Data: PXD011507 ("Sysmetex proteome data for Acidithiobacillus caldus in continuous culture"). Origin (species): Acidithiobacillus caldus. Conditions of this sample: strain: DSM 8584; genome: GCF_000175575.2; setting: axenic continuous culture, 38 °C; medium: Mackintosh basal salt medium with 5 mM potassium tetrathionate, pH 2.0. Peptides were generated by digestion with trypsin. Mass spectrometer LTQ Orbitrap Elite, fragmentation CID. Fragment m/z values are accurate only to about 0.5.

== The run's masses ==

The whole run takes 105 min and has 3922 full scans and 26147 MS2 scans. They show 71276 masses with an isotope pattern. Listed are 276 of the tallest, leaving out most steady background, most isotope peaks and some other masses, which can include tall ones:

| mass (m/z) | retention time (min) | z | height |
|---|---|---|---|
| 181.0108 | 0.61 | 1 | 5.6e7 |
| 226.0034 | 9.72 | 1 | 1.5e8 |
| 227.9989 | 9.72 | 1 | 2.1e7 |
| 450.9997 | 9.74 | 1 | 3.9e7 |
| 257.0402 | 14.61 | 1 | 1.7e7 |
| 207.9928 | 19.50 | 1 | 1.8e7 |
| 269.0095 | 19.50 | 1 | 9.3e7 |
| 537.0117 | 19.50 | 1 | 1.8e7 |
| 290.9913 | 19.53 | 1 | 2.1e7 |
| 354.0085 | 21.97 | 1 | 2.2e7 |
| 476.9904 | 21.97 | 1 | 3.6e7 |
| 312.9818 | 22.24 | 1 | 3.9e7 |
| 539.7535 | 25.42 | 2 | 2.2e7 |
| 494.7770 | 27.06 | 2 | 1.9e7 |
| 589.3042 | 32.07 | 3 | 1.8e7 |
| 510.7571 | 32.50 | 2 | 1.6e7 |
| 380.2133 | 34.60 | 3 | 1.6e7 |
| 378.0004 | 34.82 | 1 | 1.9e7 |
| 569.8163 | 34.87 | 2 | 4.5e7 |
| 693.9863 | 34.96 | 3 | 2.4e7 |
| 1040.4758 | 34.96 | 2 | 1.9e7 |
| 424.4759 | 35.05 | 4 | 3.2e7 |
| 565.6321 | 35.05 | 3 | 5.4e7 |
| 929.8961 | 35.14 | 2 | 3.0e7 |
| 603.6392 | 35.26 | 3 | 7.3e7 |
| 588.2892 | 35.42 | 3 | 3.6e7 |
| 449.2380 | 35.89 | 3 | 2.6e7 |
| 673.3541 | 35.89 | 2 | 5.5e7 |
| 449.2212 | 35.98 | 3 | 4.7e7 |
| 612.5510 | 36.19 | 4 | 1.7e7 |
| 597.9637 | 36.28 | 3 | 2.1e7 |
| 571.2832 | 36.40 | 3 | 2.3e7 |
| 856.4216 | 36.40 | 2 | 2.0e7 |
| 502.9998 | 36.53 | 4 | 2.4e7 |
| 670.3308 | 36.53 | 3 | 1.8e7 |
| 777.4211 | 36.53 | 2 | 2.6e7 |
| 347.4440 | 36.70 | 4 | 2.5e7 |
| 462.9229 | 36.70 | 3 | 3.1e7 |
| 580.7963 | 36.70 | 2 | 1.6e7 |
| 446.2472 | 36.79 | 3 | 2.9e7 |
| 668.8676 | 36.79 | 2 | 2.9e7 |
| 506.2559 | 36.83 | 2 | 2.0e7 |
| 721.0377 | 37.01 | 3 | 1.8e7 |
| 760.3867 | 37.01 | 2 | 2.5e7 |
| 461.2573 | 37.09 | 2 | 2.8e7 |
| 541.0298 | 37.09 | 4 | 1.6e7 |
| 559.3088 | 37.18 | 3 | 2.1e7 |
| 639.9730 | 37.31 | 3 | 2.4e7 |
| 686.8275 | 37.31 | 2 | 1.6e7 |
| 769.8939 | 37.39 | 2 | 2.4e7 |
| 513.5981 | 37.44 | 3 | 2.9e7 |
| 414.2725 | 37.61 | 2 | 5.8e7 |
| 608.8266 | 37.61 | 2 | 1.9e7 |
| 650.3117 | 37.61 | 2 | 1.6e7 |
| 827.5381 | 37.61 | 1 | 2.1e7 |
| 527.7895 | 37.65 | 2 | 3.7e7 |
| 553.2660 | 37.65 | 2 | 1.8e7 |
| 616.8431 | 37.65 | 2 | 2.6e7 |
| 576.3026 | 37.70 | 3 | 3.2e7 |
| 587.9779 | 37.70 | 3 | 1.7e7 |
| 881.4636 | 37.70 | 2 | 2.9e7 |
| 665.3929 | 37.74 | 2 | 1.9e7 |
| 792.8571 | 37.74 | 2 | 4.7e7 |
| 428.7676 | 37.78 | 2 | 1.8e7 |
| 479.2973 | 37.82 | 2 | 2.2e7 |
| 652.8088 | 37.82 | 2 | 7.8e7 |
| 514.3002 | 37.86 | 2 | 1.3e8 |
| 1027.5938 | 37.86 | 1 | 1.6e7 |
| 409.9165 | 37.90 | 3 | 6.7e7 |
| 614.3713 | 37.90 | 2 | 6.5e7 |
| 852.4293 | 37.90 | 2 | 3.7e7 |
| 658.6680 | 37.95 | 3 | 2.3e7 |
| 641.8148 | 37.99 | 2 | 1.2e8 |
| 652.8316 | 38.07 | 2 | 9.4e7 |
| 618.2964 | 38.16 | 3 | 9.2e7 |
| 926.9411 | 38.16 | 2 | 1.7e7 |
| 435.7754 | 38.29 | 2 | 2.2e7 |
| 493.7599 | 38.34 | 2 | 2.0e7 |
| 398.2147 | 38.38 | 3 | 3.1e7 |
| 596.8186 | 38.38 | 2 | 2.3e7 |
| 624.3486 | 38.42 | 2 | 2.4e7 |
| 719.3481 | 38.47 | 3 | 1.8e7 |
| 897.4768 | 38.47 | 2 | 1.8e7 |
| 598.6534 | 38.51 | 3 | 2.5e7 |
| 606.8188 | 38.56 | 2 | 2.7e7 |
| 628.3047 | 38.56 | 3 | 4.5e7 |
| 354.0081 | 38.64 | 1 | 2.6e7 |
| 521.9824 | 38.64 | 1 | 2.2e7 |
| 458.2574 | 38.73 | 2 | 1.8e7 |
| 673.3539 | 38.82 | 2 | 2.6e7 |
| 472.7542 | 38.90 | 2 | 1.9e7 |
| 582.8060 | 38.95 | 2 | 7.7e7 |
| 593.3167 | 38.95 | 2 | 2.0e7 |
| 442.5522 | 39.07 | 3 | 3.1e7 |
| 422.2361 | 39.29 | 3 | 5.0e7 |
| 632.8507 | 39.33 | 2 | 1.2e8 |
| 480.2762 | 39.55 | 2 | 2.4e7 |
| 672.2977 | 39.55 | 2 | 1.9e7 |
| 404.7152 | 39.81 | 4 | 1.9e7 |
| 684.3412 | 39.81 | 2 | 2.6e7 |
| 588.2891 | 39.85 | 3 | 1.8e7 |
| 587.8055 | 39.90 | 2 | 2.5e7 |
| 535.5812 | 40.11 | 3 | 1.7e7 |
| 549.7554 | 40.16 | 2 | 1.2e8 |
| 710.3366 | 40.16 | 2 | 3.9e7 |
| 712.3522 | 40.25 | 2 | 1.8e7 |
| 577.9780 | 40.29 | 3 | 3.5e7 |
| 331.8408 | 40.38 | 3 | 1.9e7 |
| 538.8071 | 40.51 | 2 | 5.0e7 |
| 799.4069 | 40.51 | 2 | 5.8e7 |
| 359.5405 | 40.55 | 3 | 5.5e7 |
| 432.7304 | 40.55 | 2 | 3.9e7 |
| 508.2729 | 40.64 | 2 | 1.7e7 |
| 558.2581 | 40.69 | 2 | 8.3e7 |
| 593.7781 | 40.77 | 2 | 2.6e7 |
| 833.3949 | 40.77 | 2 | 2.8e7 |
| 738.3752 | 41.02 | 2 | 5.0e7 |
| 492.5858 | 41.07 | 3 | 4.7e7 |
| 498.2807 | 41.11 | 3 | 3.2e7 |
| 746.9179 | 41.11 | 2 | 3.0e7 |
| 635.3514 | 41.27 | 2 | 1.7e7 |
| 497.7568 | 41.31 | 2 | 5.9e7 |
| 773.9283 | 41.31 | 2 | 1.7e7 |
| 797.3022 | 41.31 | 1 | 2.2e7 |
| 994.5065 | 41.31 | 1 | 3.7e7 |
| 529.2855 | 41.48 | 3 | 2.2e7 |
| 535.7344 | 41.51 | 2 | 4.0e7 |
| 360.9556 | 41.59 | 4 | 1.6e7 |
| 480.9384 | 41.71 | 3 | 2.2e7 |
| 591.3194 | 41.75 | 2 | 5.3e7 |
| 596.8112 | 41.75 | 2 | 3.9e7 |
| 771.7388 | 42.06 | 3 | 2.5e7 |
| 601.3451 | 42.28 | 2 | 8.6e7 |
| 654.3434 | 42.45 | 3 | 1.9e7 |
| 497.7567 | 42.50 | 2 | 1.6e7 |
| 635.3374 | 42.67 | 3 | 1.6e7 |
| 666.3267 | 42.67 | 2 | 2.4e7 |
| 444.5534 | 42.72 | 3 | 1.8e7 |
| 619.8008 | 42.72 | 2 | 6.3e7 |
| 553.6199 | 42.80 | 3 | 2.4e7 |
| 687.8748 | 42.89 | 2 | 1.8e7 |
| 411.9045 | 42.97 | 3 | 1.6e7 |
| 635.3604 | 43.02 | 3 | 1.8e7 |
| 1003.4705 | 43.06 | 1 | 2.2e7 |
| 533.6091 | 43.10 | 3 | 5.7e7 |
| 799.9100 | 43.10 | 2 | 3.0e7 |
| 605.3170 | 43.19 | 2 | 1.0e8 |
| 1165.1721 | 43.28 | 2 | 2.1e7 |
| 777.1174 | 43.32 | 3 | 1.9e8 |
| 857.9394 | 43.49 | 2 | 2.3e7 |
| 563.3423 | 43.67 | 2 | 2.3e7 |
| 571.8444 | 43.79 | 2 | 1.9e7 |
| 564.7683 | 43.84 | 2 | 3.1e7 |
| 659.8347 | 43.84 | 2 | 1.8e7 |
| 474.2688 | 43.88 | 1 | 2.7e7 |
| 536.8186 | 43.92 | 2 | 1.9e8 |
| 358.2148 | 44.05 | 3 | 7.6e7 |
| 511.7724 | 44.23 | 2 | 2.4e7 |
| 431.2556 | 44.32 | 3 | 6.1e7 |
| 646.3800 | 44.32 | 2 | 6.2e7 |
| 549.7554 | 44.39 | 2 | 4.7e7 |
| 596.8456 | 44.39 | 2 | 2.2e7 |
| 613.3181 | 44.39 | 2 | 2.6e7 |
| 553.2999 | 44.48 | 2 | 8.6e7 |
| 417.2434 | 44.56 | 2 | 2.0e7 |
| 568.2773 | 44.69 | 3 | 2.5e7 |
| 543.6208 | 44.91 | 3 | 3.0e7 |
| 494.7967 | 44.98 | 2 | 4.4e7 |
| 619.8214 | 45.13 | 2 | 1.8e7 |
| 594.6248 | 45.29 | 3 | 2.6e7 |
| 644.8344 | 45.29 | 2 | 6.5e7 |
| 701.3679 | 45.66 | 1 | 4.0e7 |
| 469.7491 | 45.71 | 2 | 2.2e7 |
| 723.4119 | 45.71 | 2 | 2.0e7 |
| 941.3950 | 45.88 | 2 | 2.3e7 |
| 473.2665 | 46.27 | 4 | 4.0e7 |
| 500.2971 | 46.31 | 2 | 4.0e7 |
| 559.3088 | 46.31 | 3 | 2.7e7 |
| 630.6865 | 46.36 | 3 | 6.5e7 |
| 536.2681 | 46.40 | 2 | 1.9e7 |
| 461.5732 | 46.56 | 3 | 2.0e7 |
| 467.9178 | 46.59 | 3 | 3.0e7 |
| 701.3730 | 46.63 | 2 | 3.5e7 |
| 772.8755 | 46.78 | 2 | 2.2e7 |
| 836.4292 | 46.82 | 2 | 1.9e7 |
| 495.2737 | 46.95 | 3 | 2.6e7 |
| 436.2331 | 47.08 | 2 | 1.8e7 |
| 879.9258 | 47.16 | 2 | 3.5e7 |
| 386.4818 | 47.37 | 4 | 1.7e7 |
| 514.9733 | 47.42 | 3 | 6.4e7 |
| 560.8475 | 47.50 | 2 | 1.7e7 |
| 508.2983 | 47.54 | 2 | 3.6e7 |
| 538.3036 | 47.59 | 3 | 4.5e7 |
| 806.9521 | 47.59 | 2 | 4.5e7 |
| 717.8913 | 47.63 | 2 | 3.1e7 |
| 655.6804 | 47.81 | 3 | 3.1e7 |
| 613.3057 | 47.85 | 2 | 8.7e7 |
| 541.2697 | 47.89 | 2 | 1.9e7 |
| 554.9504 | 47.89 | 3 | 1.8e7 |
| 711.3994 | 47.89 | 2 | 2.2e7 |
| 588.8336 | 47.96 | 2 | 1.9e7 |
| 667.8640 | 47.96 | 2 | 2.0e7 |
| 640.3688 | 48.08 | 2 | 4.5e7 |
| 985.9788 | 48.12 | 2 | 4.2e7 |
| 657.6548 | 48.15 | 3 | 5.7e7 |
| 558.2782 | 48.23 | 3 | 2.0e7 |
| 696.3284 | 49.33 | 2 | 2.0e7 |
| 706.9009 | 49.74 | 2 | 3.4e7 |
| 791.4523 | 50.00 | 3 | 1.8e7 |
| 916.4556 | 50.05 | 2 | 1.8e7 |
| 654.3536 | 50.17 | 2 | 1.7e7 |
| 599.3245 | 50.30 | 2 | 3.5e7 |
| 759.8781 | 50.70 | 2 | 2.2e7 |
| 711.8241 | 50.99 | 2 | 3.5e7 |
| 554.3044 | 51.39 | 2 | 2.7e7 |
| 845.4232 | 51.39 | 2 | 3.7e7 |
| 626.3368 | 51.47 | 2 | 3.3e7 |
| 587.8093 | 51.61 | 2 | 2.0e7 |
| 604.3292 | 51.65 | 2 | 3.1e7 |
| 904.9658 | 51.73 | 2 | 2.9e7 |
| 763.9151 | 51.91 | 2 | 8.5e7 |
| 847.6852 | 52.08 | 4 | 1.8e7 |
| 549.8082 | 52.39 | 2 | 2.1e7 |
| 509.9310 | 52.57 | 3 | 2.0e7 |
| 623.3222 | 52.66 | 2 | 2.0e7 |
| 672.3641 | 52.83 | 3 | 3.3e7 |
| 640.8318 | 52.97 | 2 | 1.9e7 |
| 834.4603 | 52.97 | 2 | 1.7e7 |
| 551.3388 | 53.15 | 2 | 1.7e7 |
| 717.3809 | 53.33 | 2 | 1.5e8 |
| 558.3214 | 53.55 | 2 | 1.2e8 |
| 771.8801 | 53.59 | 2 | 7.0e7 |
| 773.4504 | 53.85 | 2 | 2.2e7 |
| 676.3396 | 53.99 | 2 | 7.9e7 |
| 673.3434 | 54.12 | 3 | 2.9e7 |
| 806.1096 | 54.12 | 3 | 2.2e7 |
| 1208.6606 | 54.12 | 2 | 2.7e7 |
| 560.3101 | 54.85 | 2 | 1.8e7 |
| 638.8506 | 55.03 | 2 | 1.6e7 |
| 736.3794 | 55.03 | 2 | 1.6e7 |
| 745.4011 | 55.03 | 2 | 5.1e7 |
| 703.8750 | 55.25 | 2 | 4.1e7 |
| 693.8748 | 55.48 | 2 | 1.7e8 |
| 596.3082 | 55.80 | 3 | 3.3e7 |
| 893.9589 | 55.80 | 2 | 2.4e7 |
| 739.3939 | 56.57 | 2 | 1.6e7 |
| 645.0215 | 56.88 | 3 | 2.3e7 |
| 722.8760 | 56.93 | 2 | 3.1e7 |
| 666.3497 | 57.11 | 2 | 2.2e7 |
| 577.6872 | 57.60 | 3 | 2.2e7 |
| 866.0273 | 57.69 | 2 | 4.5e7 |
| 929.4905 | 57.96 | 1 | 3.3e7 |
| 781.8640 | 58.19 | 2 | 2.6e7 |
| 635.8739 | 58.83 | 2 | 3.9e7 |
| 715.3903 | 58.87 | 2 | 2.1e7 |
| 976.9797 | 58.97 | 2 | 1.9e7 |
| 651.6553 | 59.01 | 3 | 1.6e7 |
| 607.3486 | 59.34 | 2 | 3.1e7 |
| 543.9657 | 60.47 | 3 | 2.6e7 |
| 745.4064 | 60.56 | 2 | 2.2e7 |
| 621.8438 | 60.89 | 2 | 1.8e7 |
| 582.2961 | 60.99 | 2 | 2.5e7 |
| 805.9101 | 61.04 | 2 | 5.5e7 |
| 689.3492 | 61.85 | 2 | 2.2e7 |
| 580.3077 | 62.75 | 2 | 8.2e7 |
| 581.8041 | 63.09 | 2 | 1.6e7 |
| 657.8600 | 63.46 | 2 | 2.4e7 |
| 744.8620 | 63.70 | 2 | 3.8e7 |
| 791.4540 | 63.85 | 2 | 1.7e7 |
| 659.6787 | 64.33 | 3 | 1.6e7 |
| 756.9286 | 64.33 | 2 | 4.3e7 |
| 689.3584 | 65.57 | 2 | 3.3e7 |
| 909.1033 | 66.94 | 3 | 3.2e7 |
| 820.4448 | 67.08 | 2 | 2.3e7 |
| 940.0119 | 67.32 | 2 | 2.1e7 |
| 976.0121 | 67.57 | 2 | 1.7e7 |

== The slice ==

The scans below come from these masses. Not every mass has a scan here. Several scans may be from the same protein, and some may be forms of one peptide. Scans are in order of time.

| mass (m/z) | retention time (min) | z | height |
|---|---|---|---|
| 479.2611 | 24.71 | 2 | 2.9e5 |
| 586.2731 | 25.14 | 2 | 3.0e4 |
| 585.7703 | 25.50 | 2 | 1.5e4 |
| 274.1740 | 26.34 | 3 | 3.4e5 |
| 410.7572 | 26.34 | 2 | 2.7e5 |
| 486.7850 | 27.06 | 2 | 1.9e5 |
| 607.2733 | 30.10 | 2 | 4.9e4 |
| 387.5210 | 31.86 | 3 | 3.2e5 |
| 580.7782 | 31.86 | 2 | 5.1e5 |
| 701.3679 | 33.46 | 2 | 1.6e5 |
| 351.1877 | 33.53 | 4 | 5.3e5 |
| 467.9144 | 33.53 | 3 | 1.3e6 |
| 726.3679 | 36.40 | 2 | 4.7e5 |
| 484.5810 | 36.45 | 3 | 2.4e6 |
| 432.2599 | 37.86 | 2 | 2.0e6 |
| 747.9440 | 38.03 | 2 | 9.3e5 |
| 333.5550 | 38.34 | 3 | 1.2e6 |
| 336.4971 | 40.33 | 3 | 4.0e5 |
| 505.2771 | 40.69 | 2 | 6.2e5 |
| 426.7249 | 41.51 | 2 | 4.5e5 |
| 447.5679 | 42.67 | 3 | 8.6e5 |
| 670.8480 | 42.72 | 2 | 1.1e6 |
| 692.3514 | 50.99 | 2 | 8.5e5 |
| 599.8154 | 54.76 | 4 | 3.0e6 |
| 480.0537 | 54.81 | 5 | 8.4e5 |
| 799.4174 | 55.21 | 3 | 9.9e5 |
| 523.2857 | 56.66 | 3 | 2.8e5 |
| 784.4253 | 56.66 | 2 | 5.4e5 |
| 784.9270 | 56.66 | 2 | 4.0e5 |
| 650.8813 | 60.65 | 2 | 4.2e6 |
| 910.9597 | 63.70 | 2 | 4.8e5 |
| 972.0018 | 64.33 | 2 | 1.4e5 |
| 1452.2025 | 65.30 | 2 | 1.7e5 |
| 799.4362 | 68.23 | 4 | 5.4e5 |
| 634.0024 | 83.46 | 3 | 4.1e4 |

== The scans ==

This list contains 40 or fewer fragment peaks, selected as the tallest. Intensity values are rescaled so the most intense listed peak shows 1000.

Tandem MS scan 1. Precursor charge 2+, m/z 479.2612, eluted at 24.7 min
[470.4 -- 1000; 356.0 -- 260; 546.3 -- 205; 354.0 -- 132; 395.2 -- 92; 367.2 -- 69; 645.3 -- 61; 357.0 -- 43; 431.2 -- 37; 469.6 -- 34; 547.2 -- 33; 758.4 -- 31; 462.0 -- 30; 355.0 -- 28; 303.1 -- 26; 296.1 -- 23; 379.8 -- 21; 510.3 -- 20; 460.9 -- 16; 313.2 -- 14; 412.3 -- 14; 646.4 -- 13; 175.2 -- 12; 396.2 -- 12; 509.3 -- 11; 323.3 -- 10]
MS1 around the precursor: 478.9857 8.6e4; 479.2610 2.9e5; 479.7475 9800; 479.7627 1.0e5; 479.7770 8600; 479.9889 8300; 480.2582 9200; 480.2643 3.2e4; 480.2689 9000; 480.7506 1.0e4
Peak annotations:
y1 175.2
y3 303.1
y4 431.2
y5 546.3
y6 645.3
y7 758.4
y7++ 379.8
b3 313.2
b4 412.3
b3-NH3 296.1
b4-NH3 395.2
b5-H2O 509.3
b5-NH3 510.3
precursor-H2O++ 470.4
b4-NH3 isotope 396.2
y5 isotope 547.2
y6 isotope 646.4
Top candidate: QALVDQGAR
Confidence: high
Close rivals: none found
Source protein: Uncharacterized protein (BAE27_10640, A0A1E7YSI4)

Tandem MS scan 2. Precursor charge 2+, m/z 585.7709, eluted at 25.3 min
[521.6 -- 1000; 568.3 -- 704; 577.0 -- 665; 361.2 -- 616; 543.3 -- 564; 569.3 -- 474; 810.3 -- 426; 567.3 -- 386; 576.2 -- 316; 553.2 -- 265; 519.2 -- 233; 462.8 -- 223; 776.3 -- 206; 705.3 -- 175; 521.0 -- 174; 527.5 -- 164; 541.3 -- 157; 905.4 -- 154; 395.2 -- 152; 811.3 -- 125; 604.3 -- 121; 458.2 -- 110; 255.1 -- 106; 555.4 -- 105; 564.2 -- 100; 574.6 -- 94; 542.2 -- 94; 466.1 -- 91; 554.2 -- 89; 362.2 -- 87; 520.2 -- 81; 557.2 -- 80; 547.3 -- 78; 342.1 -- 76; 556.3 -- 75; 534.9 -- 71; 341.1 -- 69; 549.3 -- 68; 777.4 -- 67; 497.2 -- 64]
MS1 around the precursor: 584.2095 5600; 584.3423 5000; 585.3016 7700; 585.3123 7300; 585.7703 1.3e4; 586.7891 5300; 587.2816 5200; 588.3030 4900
Peak annotations:
y2 361.2
y4 547.3
y5 604.3
y6 705.3
y7 776.3
y8 905.4
y9++ 521.6
y10++ 557.2
b4 395.2
b5 466.1
b6 567.3
b9 810.3
y3-H2O 458.2
b6-H2O 549.3
precursor-H2O++ 577.0
y2 isotope 362.2
y7 isotope 777.4
b9 isotope 811.3
Top candidate: GAHEATGADWR
Confidence: high
Close rivals: none found
Source protein: Folate-binding protein (BAE30_08025, A0A1E7YVP5)

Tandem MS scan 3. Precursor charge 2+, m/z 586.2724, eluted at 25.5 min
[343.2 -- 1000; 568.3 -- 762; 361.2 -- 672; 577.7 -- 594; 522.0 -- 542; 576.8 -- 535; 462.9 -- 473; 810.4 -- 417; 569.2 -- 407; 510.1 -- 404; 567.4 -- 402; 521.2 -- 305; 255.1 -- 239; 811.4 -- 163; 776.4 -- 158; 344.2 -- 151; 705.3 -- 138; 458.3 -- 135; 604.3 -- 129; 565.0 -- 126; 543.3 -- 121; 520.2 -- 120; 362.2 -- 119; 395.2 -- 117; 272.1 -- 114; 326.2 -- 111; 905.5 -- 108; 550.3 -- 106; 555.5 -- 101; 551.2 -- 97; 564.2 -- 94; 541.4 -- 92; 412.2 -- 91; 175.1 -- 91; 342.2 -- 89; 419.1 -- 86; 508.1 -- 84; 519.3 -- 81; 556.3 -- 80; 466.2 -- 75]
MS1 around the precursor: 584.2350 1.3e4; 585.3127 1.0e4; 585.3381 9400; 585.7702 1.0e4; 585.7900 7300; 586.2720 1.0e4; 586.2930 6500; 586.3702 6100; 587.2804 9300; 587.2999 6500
Peak annotations:
y1 175.1
y2 361.2
y5 604.3
y6 705.3
y7 776.4
y8 905.5
y9++ 522.0
b4 395.2
b5 466.2
b6 567.4
b9 810.4
y2-H2O 343.2
y3-H2O 458.3
precursor-H2O++ 576.8
y2 isotope 362.2
b9 isotope 811.4
Top candidate: GAHEATGADWR as its M+1 isotope
Confidence: high
Close rivals: none found
Source protein: Folate-binding protein (BAE30_08025, A0A1E7YVP5)

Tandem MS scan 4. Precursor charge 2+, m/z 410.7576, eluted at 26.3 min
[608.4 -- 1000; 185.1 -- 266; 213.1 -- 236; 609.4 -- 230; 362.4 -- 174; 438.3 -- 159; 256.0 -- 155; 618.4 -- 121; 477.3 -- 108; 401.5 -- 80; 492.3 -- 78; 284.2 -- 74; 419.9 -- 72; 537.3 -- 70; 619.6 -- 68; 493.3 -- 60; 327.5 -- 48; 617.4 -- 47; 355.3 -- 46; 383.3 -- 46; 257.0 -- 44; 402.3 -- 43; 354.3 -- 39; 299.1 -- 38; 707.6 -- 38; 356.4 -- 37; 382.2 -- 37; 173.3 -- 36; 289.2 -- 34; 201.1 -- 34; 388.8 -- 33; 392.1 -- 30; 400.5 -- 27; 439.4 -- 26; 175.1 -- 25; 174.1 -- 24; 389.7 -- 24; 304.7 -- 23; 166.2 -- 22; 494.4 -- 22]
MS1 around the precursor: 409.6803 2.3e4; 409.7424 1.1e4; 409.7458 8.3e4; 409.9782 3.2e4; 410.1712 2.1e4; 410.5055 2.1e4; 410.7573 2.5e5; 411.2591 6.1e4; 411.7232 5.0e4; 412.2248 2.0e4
Peak annotations:
y4 438.3
y5 537.3
y6 608.4
y6++ 304.7
b2 213.1
b3 284.2
b4 383.3
b6 617.4
a2 185.1
a4 355.3
y4 isotope 439.4
y6 isotope 609.4
Top candidate: IVAVPHGK
Confidence: fairly high
Close rivals: none found
Source protein: Inorganic pyrophosphatase (ppa, A0A1E7YYR4)

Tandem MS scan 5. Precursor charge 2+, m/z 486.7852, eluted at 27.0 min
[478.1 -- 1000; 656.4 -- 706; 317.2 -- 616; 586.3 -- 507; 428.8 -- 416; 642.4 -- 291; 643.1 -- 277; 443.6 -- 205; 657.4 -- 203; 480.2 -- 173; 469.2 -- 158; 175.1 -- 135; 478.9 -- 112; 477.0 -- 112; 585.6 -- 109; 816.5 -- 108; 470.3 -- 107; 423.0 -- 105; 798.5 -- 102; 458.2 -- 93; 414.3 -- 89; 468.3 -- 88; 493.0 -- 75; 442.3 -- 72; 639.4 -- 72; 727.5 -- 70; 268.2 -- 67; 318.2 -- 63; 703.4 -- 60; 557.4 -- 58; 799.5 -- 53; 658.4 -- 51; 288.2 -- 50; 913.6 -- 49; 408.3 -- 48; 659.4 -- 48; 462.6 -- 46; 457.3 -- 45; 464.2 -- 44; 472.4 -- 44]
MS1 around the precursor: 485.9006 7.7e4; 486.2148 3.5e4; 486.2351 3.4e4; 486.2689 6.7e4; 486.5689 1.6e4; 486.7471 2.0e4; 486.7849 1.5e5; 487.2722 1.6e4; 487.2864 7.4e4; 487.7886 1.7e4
Peak annotations:
y1 175.1
y3 317.2
y7 703.4
y8 816.5
b6 656.4
b7 727.5
b8 798.5
b6-NH3 639.4
a4 442.3
precursor-H2O++ 478.1
b6 isotope 657.4
Top candidate: RIISADAAR
Confidence: high
Close rivals: none found
Source protein: Inorganic pyrophosphatase (ppa, A0A1E7YYR4)

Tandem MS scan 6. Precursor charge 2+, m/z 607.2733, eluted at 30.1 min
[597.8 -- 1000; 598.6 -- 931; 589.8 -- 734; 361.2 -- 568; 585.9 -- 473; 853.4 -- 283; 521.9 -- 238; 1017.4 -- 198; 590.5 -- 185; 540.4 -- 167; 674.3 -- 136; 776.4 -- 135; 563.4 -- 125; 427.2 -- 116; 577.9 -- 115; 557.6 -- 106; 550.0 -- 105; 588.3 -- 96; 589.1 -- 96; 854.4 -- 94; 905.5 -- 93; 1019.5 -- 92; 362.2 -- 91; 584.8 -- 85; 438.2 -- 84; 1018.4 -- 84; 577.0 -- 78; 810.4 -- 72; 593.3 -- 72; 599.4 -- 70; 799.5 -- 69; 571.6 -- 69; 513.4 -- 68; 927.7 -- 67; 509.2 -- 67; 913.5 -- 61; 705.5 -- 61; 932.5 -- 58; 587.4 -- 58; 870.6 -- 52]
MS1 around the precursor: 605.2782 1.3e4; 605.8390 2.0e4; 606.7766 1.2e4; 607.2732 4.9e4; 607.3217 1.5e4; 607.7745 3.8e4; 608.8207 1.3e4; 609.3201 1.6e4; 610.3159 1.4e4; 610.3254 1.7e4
Compared with scan 2, the neutral mass is about 43.00 Da heavier. Recurring here: scan 2's y2, y6, y7, y8, y9++ and y10++. Shifted by that mass: that scan's b4 to 438.2, b5 to 509.2, b9 to 853.4.
Peak annotations:
y2 361.2
y6 705.5
y7 776.4
y8 905.5
y9++ 521.9
y10++ 557.6
b4 438.2
b5 509.2
b9 853.4
b9++ 427.2
y5-NH3 587.4
b6-NH3 593.3
precursor-H2O++ 597.8
y2 isotope 362.2
b9 isotope 854.4
Top candidate: (carb)-GAHEATGADWR
Confidence: medium
Close rivals: none found
Source protein: Folate-binding protein (BAE30_08025, A0A1E7YVP5), if the peptide is right

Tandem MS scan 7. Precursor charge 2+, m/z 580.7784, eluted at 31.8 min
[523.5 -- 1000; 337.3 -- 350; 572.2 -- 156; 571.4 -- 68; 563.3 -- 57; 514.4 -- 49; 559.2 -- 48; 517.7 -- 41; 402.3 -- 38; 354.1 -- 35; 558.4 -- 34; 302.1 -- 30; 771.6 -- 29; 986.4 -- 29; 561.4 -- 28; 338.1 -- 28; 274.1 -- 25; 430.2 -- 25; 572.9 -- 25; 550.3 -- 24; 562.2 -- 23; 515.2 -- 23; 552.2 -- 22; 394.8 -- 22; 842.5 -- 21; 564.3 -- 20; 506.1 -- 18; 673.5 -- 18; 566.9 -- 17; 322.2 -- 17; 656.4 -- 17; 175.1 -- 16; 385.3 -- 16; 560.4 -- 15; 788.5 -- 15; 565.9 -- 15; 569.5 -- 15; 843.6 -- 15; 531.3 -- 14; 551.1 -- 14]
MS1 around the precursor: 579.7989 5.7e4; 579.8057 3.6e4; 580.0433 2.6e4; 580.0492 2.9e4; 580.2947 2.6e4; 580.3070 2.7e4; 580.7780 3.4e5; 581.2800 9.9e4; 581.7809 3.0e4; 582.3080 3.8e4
Peak annotations:
y1 175.1
y3 402.3
y6++ 337.3
y7++ 394.8
y8++ 430.2
y9++ 523.5
b2 302.1
b5 559.2
b9 986.4
y8-NH3 842.5
a2 274.1
b5 isotope 560.4
Top candidate: DWADAAEARR
Confidence: high
Close rivals: none found
Source protein: Inorganic pyrophosphatase (ppa, A0A1E7YYR4)

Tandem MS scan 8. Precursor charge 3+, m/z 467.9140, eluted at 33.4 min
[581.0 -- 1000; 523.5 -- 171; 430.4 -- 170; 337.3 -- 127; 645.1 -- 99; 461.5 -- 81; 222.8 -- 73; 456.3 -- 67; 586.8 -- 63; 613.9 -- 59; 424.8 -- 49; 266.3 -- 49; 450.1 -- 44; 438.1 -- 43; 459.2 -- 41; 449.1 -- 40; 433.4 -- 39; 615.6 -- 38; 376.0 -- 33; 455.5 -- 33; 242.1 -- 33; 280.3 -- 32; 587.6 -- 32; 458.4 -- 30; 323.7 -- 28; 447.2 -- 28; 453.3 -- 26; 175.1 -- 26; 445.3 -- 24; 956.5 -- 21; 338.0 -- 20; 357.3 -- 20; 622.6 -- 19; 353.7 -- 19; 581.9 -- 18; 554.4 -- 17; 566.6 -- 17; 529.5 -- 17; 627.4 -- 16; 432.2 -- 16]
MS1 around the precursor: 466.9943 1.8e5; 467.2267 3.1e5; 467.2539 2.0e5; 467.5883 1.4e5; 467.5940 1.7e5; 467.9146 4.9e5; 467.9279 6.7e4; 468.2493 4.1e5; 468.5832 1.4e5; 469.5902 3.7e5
Against scan 7, this peptide measures about 241.18 Da heavier. Recurring here: scan 7's y1, y6++ and y9++.
Peak annotations:
y1 175.1
y4++ 266.3
y6++ 337.3
y9++ 523.5
y10++ 581.0
y11++ 645.1
b2 242.1
b3 357.3
y8++ or y11+++ 430.4
Top candidate: LKDWADAAEARR
Confidence: high
Close rivals: none found
Source protein: Inorganic pyrophosphatase (ppa, A0A1E7YYR4)

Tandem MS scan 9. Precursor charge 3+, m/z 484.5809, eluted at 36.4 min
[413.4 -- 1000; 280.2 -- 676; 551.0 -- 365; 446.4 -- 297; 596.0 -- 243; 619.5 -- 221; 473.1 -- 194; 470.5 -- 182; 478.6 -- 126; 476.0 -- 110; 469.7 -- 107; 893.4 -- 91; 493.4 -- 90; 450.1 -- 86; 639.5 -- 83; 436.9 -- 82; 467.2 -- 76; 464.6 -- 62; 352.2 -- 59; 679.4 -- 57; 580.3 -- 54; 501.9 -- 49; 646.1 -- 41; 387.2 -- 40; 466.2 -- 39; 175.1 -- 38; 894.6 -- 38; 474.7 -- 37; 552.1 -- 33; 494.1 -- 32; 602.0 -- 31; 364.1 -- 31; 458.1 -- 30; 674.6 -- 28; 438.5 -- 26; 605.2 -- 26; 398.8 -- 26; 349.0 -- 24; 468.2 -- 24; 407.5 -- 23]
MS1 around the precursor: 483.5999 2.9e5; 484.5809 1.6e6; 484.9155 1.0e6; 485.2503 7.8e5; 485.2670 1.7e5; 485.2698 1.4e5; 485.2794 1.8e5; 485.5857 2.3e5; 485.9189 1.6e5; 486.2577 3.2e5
Peak annotations:
y1 175.1
y4++ 280.2
y7++ 436.9
y8++ 493.4
y9++ 551.0
y10++ 619.5
y10+++ 413.4
b3 352.2
b4 467.2
b5 580.3
b8 893.4
b11++ 639.5
y11+++ or y3 446.4
precursor-H2O+++ 478.6
b4 isotope 468.2
b8 isotope 894.6
Top candidate: DVHDLPTDLRDR
Confidence: high
Close rivals: none found
Source protein: Inorganic pyrophosphatase (ppa, A0A1E7YYR4)

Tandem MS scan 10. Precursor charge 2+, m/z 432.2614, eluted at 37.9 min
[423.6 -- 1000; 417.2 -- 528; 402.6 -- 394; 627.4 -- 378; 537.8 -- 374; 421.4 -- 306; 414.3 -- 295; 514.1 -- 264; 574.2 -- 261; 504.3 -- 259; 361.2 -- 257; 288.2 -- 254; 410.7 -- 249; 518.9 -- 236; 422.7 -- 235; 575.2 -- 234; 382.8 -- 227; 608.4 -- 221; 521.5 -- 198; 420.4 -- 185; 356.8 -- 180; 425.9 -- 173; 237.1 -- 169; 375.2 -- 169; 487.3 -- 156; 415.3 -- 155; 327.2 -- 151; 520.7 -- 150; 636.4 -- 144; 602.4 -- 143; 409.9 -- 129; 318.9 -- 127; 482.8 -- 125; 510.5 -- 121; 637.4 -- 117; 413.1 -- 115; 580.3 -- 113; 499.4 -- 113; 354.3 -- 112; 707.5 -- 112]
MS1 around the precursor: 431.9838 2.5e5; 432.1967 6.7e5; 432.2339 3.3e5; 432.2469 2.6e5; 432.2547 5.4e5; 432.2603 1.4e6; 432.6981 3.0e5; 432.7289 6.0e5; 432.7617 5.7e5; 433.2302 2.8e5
Peak annotations:
y6 608.4
y7 707.5
y7++ 354.3
b3 327.2
precursor-H2O++ 423.6
Top candidate: (carb)-IVAVPHGK
Confidence: medium
Close rivals: none found
Source protein: Inorganic pyrophosphatase (ppa, A0A1E7YYR4), if the peptide is right

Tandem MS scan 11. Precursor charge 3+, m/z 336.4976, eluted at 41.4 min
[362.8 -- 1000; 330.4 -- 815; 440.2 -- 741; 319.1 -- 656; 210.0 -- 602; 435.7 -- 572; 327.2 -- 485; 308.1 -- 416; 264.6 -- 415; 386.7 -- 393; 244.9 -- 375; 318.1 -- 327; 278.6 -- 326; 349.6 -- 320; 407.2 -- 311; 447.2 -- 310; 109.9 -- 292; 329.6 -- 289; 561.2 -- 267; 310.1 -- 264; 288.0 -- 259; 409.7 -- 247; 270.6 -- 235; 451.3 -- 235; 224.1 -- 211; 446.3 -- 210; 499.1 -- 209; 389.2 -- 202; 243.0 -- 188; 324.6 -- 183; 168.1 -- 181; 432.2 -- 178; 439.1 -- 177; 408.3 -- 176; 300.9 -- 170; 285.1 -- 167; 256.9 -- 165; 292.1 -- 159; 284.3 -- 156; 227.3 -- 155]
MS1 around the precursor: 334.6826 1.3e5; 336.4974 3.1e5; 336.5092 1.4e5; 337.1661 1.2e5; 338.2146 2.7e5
Peak annotations:
y2 310.1
y3 447.2
y3++ 224.1
y6++ 435.7
b2 285.1
b3 432.2
b4 561.2
b5++ 349.6
y2-H2O 292.1
Top candidate: HFFEHYK
Confidence: high
Close rivals: none found
Source protein: Inorganic pyrophosphatase (ppa, A0A1E7YYR4)

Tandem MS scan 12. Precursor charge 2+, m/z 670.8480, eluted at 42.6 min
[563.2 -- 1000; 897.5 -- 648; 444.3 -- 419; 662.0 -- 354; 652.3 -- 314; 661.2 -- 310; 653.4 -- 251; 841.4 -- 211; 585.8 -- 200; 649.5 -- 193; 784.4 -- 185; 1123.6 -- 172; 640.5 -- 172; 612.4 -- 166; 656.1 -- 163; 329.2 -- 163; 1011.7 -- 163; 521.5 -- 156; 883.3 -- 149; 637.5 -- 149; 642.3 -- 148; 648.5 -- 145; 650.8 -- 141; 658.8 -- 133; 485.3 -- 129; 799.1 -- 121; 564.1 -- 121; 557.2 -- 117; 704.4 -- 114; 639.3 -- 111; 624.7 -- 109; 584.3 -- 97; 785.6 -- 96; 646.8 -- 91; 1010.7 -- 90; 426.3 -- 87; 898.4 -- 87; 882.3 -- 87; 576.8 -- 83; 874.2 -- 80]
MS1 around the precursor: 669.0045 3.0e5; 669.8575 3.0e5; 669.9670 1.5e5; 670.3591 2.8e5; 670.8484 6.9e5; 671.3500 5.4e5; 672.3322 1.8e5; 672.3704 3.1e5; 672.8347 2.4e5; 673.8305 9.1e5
Peak annotations:
y4 444.3
y5 557.2
y6 704.4
y7 841.4
y9++ 521.5
y10++ 585.8
y11++ 642.3
b6 637.5
b7 784.4
b8 897.5
b10 1123.6
y3-H2O 329.2
y4-H2O 426.3
precursor-H2O++ 662.0
b8 isotope 898.4
Top candidate: GLEAEHFIPEAK
Confidence: high
Close rivals: none found
Source protein: Uncharacterized protein (BAE27_10640, A0A1E7YSI4)

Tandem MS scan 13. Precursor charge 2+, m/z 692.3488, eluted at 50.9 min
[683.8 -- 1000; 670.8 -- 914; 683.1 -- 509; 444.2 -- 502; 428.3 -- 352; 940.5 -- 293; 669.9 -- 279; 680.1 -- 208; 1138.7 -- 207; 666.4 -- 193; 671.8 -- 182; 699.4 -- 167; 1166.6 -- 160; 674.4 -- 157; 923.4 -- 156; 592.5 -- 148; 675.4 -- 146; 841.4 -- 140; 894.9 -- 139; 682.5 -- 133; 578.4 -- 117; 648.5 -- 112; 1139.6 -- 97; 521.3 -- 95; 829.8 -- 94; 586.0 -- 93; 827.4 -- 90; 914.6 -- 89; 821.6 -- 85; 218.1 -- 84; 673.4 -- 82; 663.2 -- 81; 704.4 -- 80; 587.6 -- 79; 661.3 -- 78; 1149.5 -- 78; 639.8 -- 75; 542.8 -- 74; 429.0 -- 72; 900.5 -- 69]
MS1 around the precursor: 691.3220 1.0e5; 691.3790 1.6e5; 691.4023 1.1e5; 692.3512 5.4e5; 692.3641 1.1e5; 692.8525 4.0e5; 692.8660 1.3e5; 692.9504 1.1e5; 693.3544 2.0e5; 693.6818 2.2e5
Compared with scan 12, the neutral mass is about 43.00 Da heavier. Recurring here: that scan's y4, y6, y7, y9++ and y10++. Shifted by that mass: scan 12's b7 to 827.4, b8 to 940.5, b10 to 1166.6.
Peak annotations:
y2 218.1
y4 444.2
y6 704.4
y7 841.4
y9++ 521.3
y10++ 586.0
b7 827.4
b8 940.5
b10 1166.6
b10-NH3 1149.5
precursor-H2O++ 683.8
Top candidate: (carb)-GLEAEHFIPEAK
Confidence: medium
Close rivals: none found
Source protein: Uncharacterized protein (BAE27_10640, A0A1E7YSI4), if the peptide is right

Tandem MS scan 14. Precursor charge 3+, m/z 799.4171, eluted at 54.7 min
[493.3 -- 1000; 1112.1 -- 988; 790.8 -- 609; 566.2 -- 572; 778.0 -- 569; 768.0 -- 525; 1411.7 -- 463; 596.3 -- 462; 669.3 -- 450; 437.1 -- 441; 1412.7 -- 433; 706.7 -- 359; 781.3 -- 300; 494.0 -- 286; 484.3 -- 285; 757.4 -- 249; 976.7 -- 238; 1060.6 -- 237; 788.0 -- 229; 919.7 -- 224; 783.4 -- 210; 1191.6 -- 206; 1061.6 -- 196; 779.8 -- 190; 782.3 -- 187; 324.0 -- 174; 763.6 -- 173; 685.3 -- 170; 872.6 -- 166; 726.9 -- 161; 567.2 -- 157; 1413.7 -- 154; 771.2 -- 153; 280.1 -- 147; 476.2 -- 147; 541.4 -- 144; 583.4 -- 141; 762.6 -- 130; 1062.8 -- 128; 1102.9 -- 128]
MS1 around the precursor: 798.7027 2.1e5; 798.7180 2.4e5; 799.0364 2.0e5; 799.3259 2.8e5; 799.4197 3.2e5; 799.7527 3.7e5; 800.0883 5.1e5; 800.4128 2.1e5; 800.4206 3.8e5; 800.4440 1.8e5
Relative to scan 9, this peptide measures about 944.51 Da heavier. Recurring here: that scan's y4++, y7++ and y8++. Moved by the same mass: scan 9's b4 to 1411.7 (b13 here).
Peak annotations:
y4++ 280.1
y7 872.6
y7++ 437.1
y8++ 493.3
y11++ 669.3
b5 476.2
b10 1060.6
b13 1411.7
b13++ 706.7
b14++ 762.6
b17++ 919.7
y6-H2O 757.4
y4-H2O or b15+++ 541.4
b10 isotope 1061.6
b13 isotope 1412.7
Top candidate: LAAGYEAIRDVHDLPTDLRDR
Confidence: fairly high
Close rivals: none found
Source protein: Inorganic pyrophosphatase (ppa, A0A1E7YYR4)

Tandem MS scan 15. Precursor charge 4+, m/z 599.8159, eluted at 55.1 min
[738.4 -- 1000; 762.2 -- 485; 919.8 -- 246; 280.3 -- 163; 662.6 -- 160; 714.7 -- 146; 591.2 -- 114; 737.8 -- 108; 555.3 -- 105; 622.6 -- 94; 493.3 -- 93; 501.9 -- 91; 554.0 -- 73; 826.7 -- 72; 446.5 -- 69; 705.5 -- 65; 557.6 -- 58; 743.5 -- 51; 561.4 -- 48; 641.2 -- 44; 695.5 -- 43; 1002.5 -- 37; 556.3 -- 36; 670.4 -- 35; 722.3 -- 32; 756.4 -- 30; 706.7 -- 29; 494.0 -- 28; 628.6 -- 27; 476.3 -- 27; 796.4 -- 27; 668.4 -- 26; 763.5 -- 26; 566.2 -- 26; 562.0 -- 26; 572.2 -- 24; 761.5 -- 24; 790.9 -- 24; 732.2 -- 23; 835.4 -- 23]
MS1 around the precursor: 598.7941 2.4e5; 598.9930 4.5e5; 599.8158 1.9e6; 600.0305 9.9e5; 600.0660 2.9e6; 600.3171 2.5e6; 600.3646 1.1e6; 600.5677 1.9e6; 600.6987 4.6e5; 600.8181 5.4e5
The same neutral mass as scan 14, at another charge and at about the same time. The peaks in common include scan 14's b5, b17++, y4++ and y8++.
Peak annotations:
y4++ 280.3
y8++ 493.3
y18+++ 714.7
y19+++ 738.4
b5 476.3
b17++ 919.8
Top candidate: LAAGYEAIRDVHDLPTDLRDR
Confidence: fairly high
Close rivals: none found
Source protein: Inorganic pyrophosphatase (ppa, A0A1E7YYR4)

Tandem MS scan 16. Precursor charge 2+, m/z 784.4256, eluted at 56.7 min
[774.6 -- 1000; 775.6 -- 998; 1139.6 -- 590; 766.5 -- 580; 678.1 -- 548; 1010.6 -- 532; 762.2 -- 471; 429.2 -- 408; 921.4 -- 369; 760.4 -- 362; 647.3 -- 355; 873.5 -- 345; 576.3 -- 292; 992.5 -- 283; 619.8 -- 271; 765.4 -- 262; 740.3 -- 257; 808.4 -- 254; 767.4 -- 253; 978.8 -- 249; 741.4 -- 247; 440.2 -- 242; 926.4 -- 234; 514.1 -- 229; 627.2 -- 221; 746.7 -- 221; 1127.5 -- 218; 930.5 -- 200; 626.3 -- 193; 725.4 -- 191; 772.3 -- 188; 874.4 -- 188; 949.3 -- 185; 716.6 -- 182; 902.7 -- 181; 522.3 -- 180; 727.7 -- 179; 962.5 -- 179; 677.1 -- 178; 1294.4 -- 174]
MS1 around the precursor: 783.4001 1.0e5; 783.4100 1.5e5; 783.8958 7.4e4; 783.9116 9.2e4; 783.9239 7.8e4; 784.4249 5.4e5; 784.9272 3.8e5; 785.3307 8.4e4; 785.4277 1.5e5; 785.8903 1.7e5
Peak annotations:
y4 429.2
y5 576.3
y6 647.3
y7 760.4
y8 873.5
y9 1010.6
y12++ 678.1
b7 808.4
b8 921.4
b9 992.5
b10 1139.6
y8 isotope 874.4
Top candidate: VNTGWHLIAFPNAK
Confidence: high
Close rivals: none found
Source protein: Cytochrome D ubiquinol oxidase subunit I (BAE27_00650, A0A1E7YR73)

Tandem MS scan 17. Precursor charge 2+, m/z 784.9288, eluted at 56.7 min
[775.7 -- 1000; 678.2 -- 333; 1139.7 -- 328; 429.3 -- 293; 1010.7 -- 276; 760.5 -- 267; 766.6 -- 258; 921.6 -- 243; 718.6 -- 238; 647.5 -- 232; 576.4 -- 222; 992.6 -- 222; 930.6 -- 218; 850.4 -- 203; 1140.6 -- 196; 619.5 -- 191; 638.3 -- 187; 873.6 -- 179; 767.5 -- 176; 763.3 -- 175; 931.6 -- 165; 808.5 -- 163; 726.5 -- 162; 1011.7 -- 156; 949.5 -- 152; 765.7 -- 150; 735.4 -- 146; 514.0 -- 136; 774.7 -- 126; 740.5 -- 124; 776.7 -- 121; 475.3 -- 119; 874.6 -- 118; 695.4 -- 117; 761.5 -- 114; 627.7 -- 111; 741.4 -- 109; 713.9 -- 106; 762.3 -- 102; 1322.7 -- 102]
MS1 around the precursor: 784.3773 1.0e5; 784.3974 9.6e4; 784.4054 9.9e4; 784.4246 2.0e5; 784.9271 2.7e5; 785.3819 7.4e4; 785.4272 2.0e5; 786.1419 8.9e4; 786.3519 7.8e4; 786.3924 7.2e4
Peak annotations:
y4 429.3
y5 576.4
y6 647.5
y7 760.5
y8 873.6
y9 1010.7
y11++ 627.7
y12++ 678.2
b6 695.4
b7 808.5
b8 921.6
b9 992.6
b10 1139.7
precursor-H2O++ 775.7
y7 isotope 761.5
y8 isotope 874.6
y9 isotope 1011.7
b10 isotope 1140.6
Top candidate: VNTGWHLIAFPNAK as its M+1 isotope
Confidence: high
Close rivals: none found
Source protein: Cytochrome D ubiquinol oxidase subunit I (BAE27_00650, A0A1E7YR73)

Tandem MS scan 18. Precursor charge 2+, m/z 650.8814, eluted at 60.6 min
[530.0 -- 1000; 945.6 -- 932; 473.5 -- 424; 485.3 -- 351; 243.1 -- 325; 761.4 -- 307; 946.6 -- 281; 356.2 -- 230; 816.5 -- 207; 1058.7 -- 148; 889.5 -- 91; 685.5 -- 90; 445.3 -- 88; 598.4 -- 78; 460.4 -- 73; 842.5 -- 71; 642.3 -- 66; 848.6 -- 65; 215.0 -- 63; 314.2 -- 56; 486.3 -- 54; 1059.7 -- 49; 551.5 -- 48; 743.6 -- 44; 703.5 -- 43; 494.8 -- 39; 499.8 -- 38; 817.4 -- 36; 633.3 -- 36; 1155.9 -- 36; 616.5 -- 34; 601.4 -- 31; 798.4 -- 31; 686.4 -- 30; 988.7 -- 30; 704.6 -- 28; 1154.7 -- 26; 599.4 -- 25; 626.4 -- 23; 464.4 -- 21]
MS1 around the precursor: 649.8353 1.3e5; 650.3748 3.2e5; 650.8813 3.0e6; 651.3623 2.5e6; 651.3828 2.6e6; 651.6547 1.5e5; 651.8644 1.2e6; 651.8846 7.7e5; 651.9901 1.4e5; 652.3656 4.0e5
Peak annotations:
y4 485.3
y6 685.5
y7 848.6
y8 945.6
y8++ 473.5
y9 1058.7
y9++ 530.0
b2 243.1
b3 356.2
b5 616.5
b6 703.5
b7 816.5
b10 1154.7
y8-H2O++ 464.4
b7-H2O 798.4
y4 isotope 486.3
b7 isotope 817.4
y8 isotope 946.6
y9 isotope 1059.7
Top candidate: LELPYSLPLQK
Confidence: high
Close rivals: none found
Source protein: Folate-binding protein (BAE30_08025, A0A1E7YVP5)

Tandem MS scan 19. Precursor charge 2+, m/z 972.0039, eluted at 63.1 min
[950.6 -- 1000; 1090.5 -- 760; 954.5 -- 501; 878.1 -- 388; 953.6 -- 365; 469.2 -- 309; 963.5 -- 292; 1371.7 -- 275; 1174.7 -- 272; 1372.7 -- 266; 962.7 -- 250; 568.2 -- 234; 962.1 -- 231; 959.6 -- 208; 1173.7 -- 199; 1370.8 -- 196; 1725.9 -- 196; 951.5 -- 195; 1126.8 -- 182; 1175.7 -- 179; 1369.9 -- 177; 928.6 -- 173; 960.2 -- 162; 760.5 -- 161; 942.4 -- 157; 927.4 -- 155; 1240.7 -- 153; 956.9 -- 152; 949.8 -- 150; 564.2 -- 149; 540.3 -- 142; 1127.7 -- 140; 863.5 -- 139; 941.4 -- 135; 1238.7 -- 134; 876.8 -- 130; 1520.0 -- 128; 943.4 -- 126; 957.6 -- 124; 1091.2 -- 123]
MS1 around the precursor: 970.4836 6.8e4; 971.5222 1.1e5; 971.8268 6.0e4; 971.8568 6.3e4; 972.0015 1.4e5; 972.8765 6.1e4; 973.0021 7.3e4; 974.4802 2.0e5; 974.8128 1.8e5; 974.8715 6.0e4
Peak annotations: no assignments
Top candidate: no peptide assigned

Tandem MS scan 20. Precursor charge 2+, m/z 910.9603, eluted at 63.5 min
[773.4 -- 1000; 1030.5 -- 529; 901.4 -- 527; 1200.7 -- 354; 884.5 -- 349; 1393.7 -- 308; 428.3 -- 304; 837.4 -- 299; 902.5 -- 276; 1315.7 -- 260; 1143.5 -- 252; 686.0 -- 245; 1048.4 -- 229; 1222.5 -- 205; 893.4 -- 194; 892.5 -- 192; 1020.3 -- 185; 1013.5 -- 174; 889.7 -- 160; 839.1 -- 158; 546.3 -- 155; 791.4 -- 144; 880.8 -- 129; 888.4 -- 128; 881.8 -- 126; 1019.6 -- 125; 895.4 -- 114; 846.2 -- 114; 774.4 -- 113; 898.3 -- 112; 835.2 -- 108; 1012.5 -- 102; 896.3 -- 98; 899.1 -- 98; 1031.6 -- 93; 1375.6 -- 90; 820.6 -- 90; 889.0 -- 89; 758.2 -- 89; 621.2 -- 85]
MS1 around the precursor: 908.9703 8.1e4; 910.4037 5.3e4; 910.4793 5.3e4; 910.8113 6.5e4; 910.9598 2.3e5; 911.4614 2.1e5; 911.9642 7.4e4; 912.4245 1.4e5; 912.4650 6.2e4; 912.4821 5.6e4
Peak annotations:
y4 428.3
y7 773.4
y9 1030.5
y11 1200.7
y12 1315.7
b6 621.2
b8 791.4
b10 1048.4
b13 1393.7
y8-H2O 884.5
y9-H2O 1012.5
y9-NH3 1013.5
b13-H2O 1375.6
y7 isotope 774.4
y9 isotope 1031.6
Top candidate: GDGYLDGLQEPTFPALK
Confidence: fairly high
Close rivals: none found
Source protein: Uncharacterized protein (BAE27_10640, A0A1E7YSI4)

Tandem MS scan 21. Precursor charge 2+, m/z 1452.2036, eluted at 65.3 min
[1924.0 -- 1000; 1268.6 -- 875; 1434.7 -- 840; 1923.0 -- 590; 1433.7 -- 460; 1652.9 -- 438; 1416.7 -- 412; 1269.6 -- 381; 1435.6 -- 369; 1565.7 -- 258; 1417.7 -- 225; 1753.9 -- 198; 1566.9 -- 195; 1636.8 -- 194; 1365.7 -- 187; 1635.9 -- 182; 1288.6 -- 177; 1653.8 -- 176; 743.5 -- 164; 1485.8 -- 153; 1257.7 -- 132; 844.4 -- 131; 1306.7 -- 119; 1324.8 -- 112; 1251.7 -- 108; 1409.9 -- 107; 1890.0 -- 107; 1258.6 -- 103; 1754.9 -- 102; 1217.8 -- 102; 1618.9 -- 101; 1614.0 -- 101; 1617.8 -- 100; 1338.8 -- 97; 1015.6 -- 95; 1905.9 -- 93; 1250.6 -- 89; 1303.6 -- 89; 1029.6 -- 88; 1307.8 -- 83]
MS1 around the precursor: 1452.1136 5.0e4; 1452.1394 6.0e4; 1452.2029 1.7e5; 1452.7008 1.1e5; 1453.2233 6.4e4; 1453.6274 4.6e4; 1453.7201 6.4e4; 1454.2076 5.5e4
Peak annotations:
y7 743.5
y12 1268.6
y15 1565.7
y16 1652.9
y17 1753.9
b11 1251.7
b12 1338.8
b15 1635.9
y12-H2O 1250.6
b13-H2O 1433.7
b15-H2O 1617.8
b13-NH3 or y14-H2O 1434.7
y12 isotope 1269.6
y15 isotope 1566.9
b15-H2O isotope 1618.9
b15 isotope 1636.8
y16 isotope 1653.8
y17 isotope 1754.9
Top candidate: FLQGQFSNDLTSLPSPGGQWSSYSTAK
Confidence: low
Close rivals: none found
Source protein: Folate-binding protein (BAE30_08025, A0A1E7YVP5), if the peptide is right

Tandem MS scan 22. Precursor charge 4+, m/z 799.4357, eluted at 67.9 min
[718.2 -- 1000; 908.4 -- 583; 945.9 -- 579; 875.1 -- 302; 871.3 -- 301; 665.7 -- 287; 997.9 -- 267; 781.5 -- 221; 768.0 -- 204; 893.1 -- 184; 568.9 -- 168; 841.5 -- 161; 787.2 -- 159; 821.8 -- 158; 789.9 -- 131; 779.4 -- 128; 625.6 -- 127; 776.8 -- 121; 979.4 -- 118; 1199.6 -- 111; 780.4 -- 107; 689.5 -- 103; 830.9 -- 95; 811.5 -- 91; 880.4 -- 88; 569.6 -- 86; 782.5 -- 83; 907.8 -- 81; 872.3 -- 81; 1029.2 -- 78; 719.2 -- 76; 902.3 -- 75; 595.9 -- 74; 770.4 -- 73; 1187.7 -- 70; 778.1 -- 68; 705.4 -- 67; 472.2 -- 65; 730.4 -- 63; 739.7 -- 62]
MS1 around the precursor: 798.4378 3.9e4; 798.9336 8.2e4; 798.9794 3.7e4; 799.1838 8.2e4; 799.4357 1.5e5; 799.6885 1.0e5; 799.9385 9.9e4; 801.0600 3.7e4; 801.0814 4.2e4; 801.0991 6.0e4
Peak annotations: no assignments
Top candidate: not identified

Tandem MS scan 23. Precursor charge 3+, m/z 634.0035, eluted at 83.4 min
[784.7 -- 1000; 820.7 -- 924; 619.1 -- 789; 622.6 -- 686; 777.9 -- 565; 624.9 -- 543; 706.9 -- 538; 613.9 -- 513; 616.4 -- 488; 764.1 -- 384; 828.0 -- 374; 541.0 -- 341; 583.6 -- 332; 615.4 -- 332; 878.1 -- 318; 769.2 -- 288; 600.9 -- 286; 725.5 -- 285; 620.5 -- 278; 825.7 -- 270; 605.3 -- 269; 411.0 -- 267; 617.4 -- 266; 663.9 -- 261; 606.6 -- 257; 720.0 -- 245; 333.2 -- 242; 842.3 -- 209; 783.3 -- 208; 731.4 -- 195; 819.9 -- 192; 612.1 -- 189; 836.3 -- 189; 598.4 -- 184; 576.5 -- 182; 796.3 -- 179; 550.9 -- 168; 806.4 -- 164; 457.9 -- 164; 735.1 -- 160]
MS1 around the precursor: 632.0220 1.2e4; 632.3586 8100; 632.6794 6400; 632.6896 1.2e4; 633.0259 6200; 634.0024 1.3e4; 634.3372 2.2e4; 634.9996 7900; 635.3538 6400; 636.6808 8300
Peak annotations:
y3 333.2
b11++ 598.4
b14++ 735.1
b15++ 784.7
b16++ 842.3
b8++ or y8++ 411.0
b10++ or y10++ 541.0
y6 or b6-H2O 576.5
b8 or y8 820.7
Top candidate: ARPVAVLLMEDESGVDAK
Confidence: fairly high
Close rivals: none found
Source protein: Inorganic pyrophosphatase (ppa, A0A1E7YYR4)

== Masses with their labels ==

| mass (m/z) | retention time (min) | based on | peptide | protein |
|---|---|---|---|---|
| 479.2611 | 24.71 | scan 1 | QALVDQGAR | Uncharacterized protein (A0A1E7YSI4) |
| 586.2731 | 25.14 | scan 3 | GAHEATGADWR as its M+1 isotope | Folate-binding protein (A0A1E7YVP5) |
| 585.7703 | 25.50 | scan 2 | GAHEATGADWR | Folate-binding protein (A0A1E7YVP5) |
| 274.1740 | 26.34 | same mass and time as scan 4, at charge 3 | IVAVPHGK | ppa |
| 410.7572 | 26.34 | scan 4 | IVAVPHGK | ppa |
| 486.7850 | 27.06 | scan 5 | RIISADAAR | ppa |
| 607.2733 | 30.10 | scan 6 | (carb)-GAHEATGADWR (uncertain) | Folate-binding protein (A0A1E7YVP5), if the peptide is right |
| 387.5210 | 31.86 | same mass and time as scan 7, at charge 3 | DWADAAEARR | ppa |
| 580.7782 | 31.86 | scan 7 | DWADAAEARR | ppa |
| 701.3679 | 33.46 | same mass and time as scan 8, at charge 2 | LKDWADAAEARR | ppa |
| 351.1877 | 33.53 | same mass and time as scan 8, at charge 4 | LKDWADAAEARR | ppa |
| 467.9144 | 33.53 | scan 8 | LKDWADAAEARR | ppa |
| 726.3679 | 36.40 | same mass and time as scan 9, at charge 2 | DVHDLPTDLRDR | ppa |
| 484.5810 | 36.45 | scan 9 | DVHDLPTDLRDR | ppa |
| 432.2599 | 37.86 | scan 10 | (carb)-IVAVPHGK (uncertain) | ppa, if the peptide is right |
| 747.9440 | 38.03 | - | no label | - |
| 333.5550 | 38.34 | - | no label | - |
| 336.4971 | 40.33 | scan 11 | HFFEHYK | ppa |
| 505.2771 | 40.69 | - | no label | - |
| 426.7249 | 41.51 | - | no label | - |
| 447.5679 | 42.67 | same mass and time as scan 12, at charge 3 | GLEAEHFIPEAK | Uncharacterized protein (A0A1E7YSI4) |
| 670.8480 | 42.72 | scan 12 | GLEAEHFIPEAK | Uncharacterized protein (A0A1E7YSI4) |
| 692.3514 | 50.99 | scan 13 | (carb)-GLEAEHFIPEAK (uncertain) | Uncharacterized protein (A0A1E7YSI4), if the peptide is right |
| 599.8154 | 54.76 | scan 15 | LAAGYEAIRDVHDLPTDLRDR | ppa |
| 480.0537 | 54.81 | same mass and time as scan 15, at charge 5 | LAAGYEAIRDVHDLPTDLRDR | ppa |
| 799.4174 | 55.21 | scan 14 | LAAGYEAIRDVHDLPTDLRDR | ppa |
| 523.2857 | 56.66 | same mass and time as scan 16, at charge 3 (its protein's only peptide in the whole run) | VNTGWHLIAFPNAK | Cytochrome D ubiquinol oxidase subunit I (A0A1E7YR73) (rests on one peptide) |
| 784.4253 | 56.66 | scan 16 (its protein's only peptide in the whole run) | VNTGWHLIAFPNAK | Cytochrome D ubiquinol oxidase subunit I (A0A1E7YR73) (rests on one peptide) |
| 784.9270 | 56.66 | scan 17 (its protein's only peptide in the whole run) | VNTGWHLIAFPNAK as its M+1 isotope | Cytochrome D ubiquinol oxidase subunit I (A0A1E7YR73) (rests on one peptide) |
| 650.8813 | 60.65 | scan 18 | LELPYSLPLQK | Folate-binding protein (A0A1E7YVP5) |
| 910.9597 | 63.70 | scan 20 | GDGYLDGLQEPTFPALK | Uncharacterized protein (A0A1E7YSI4) |
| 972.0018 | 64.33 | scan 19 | no label | - |
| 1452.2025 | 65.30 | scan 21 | FLQGQFSNDLTSLPSPGGQWSSYSTAK (uncertain) | Folate-binding protein (A0A1E7YVP5), if the peptide is right |
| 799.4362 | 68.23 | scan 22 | no label | - |
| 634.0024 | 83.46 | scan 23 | ARPVAVLLMEDESGVDAK | ppa |

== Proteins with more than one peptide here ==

- Scans 1, 12 and 20: 3 peptides of Uncharacterized protein (BAE27_10640, A0A1E7YSI4). These scans cover residues 49-65, 69-77 and 89-100 of its 120 residues. Scan 13 may belong here too.
- Scans 2, 3 and 18: 2 peptides of Folate-binding protein (BAE30_08025, A0A1E7YVP5). These scans cover residues 170-180 and 306-316 of its 321 residues. Scans 6 and 21 may belong here too.
- Scans 4, 5, 7, 8, 9, 11, 14, 15 and 23: 8 peptides of Inorganic pyrophosphatase (ppa, A0A1E7YYR4). These scans cover residues 87-133, 136-142 and 152-171 of its 173 residues. Scan 10 may belong here too.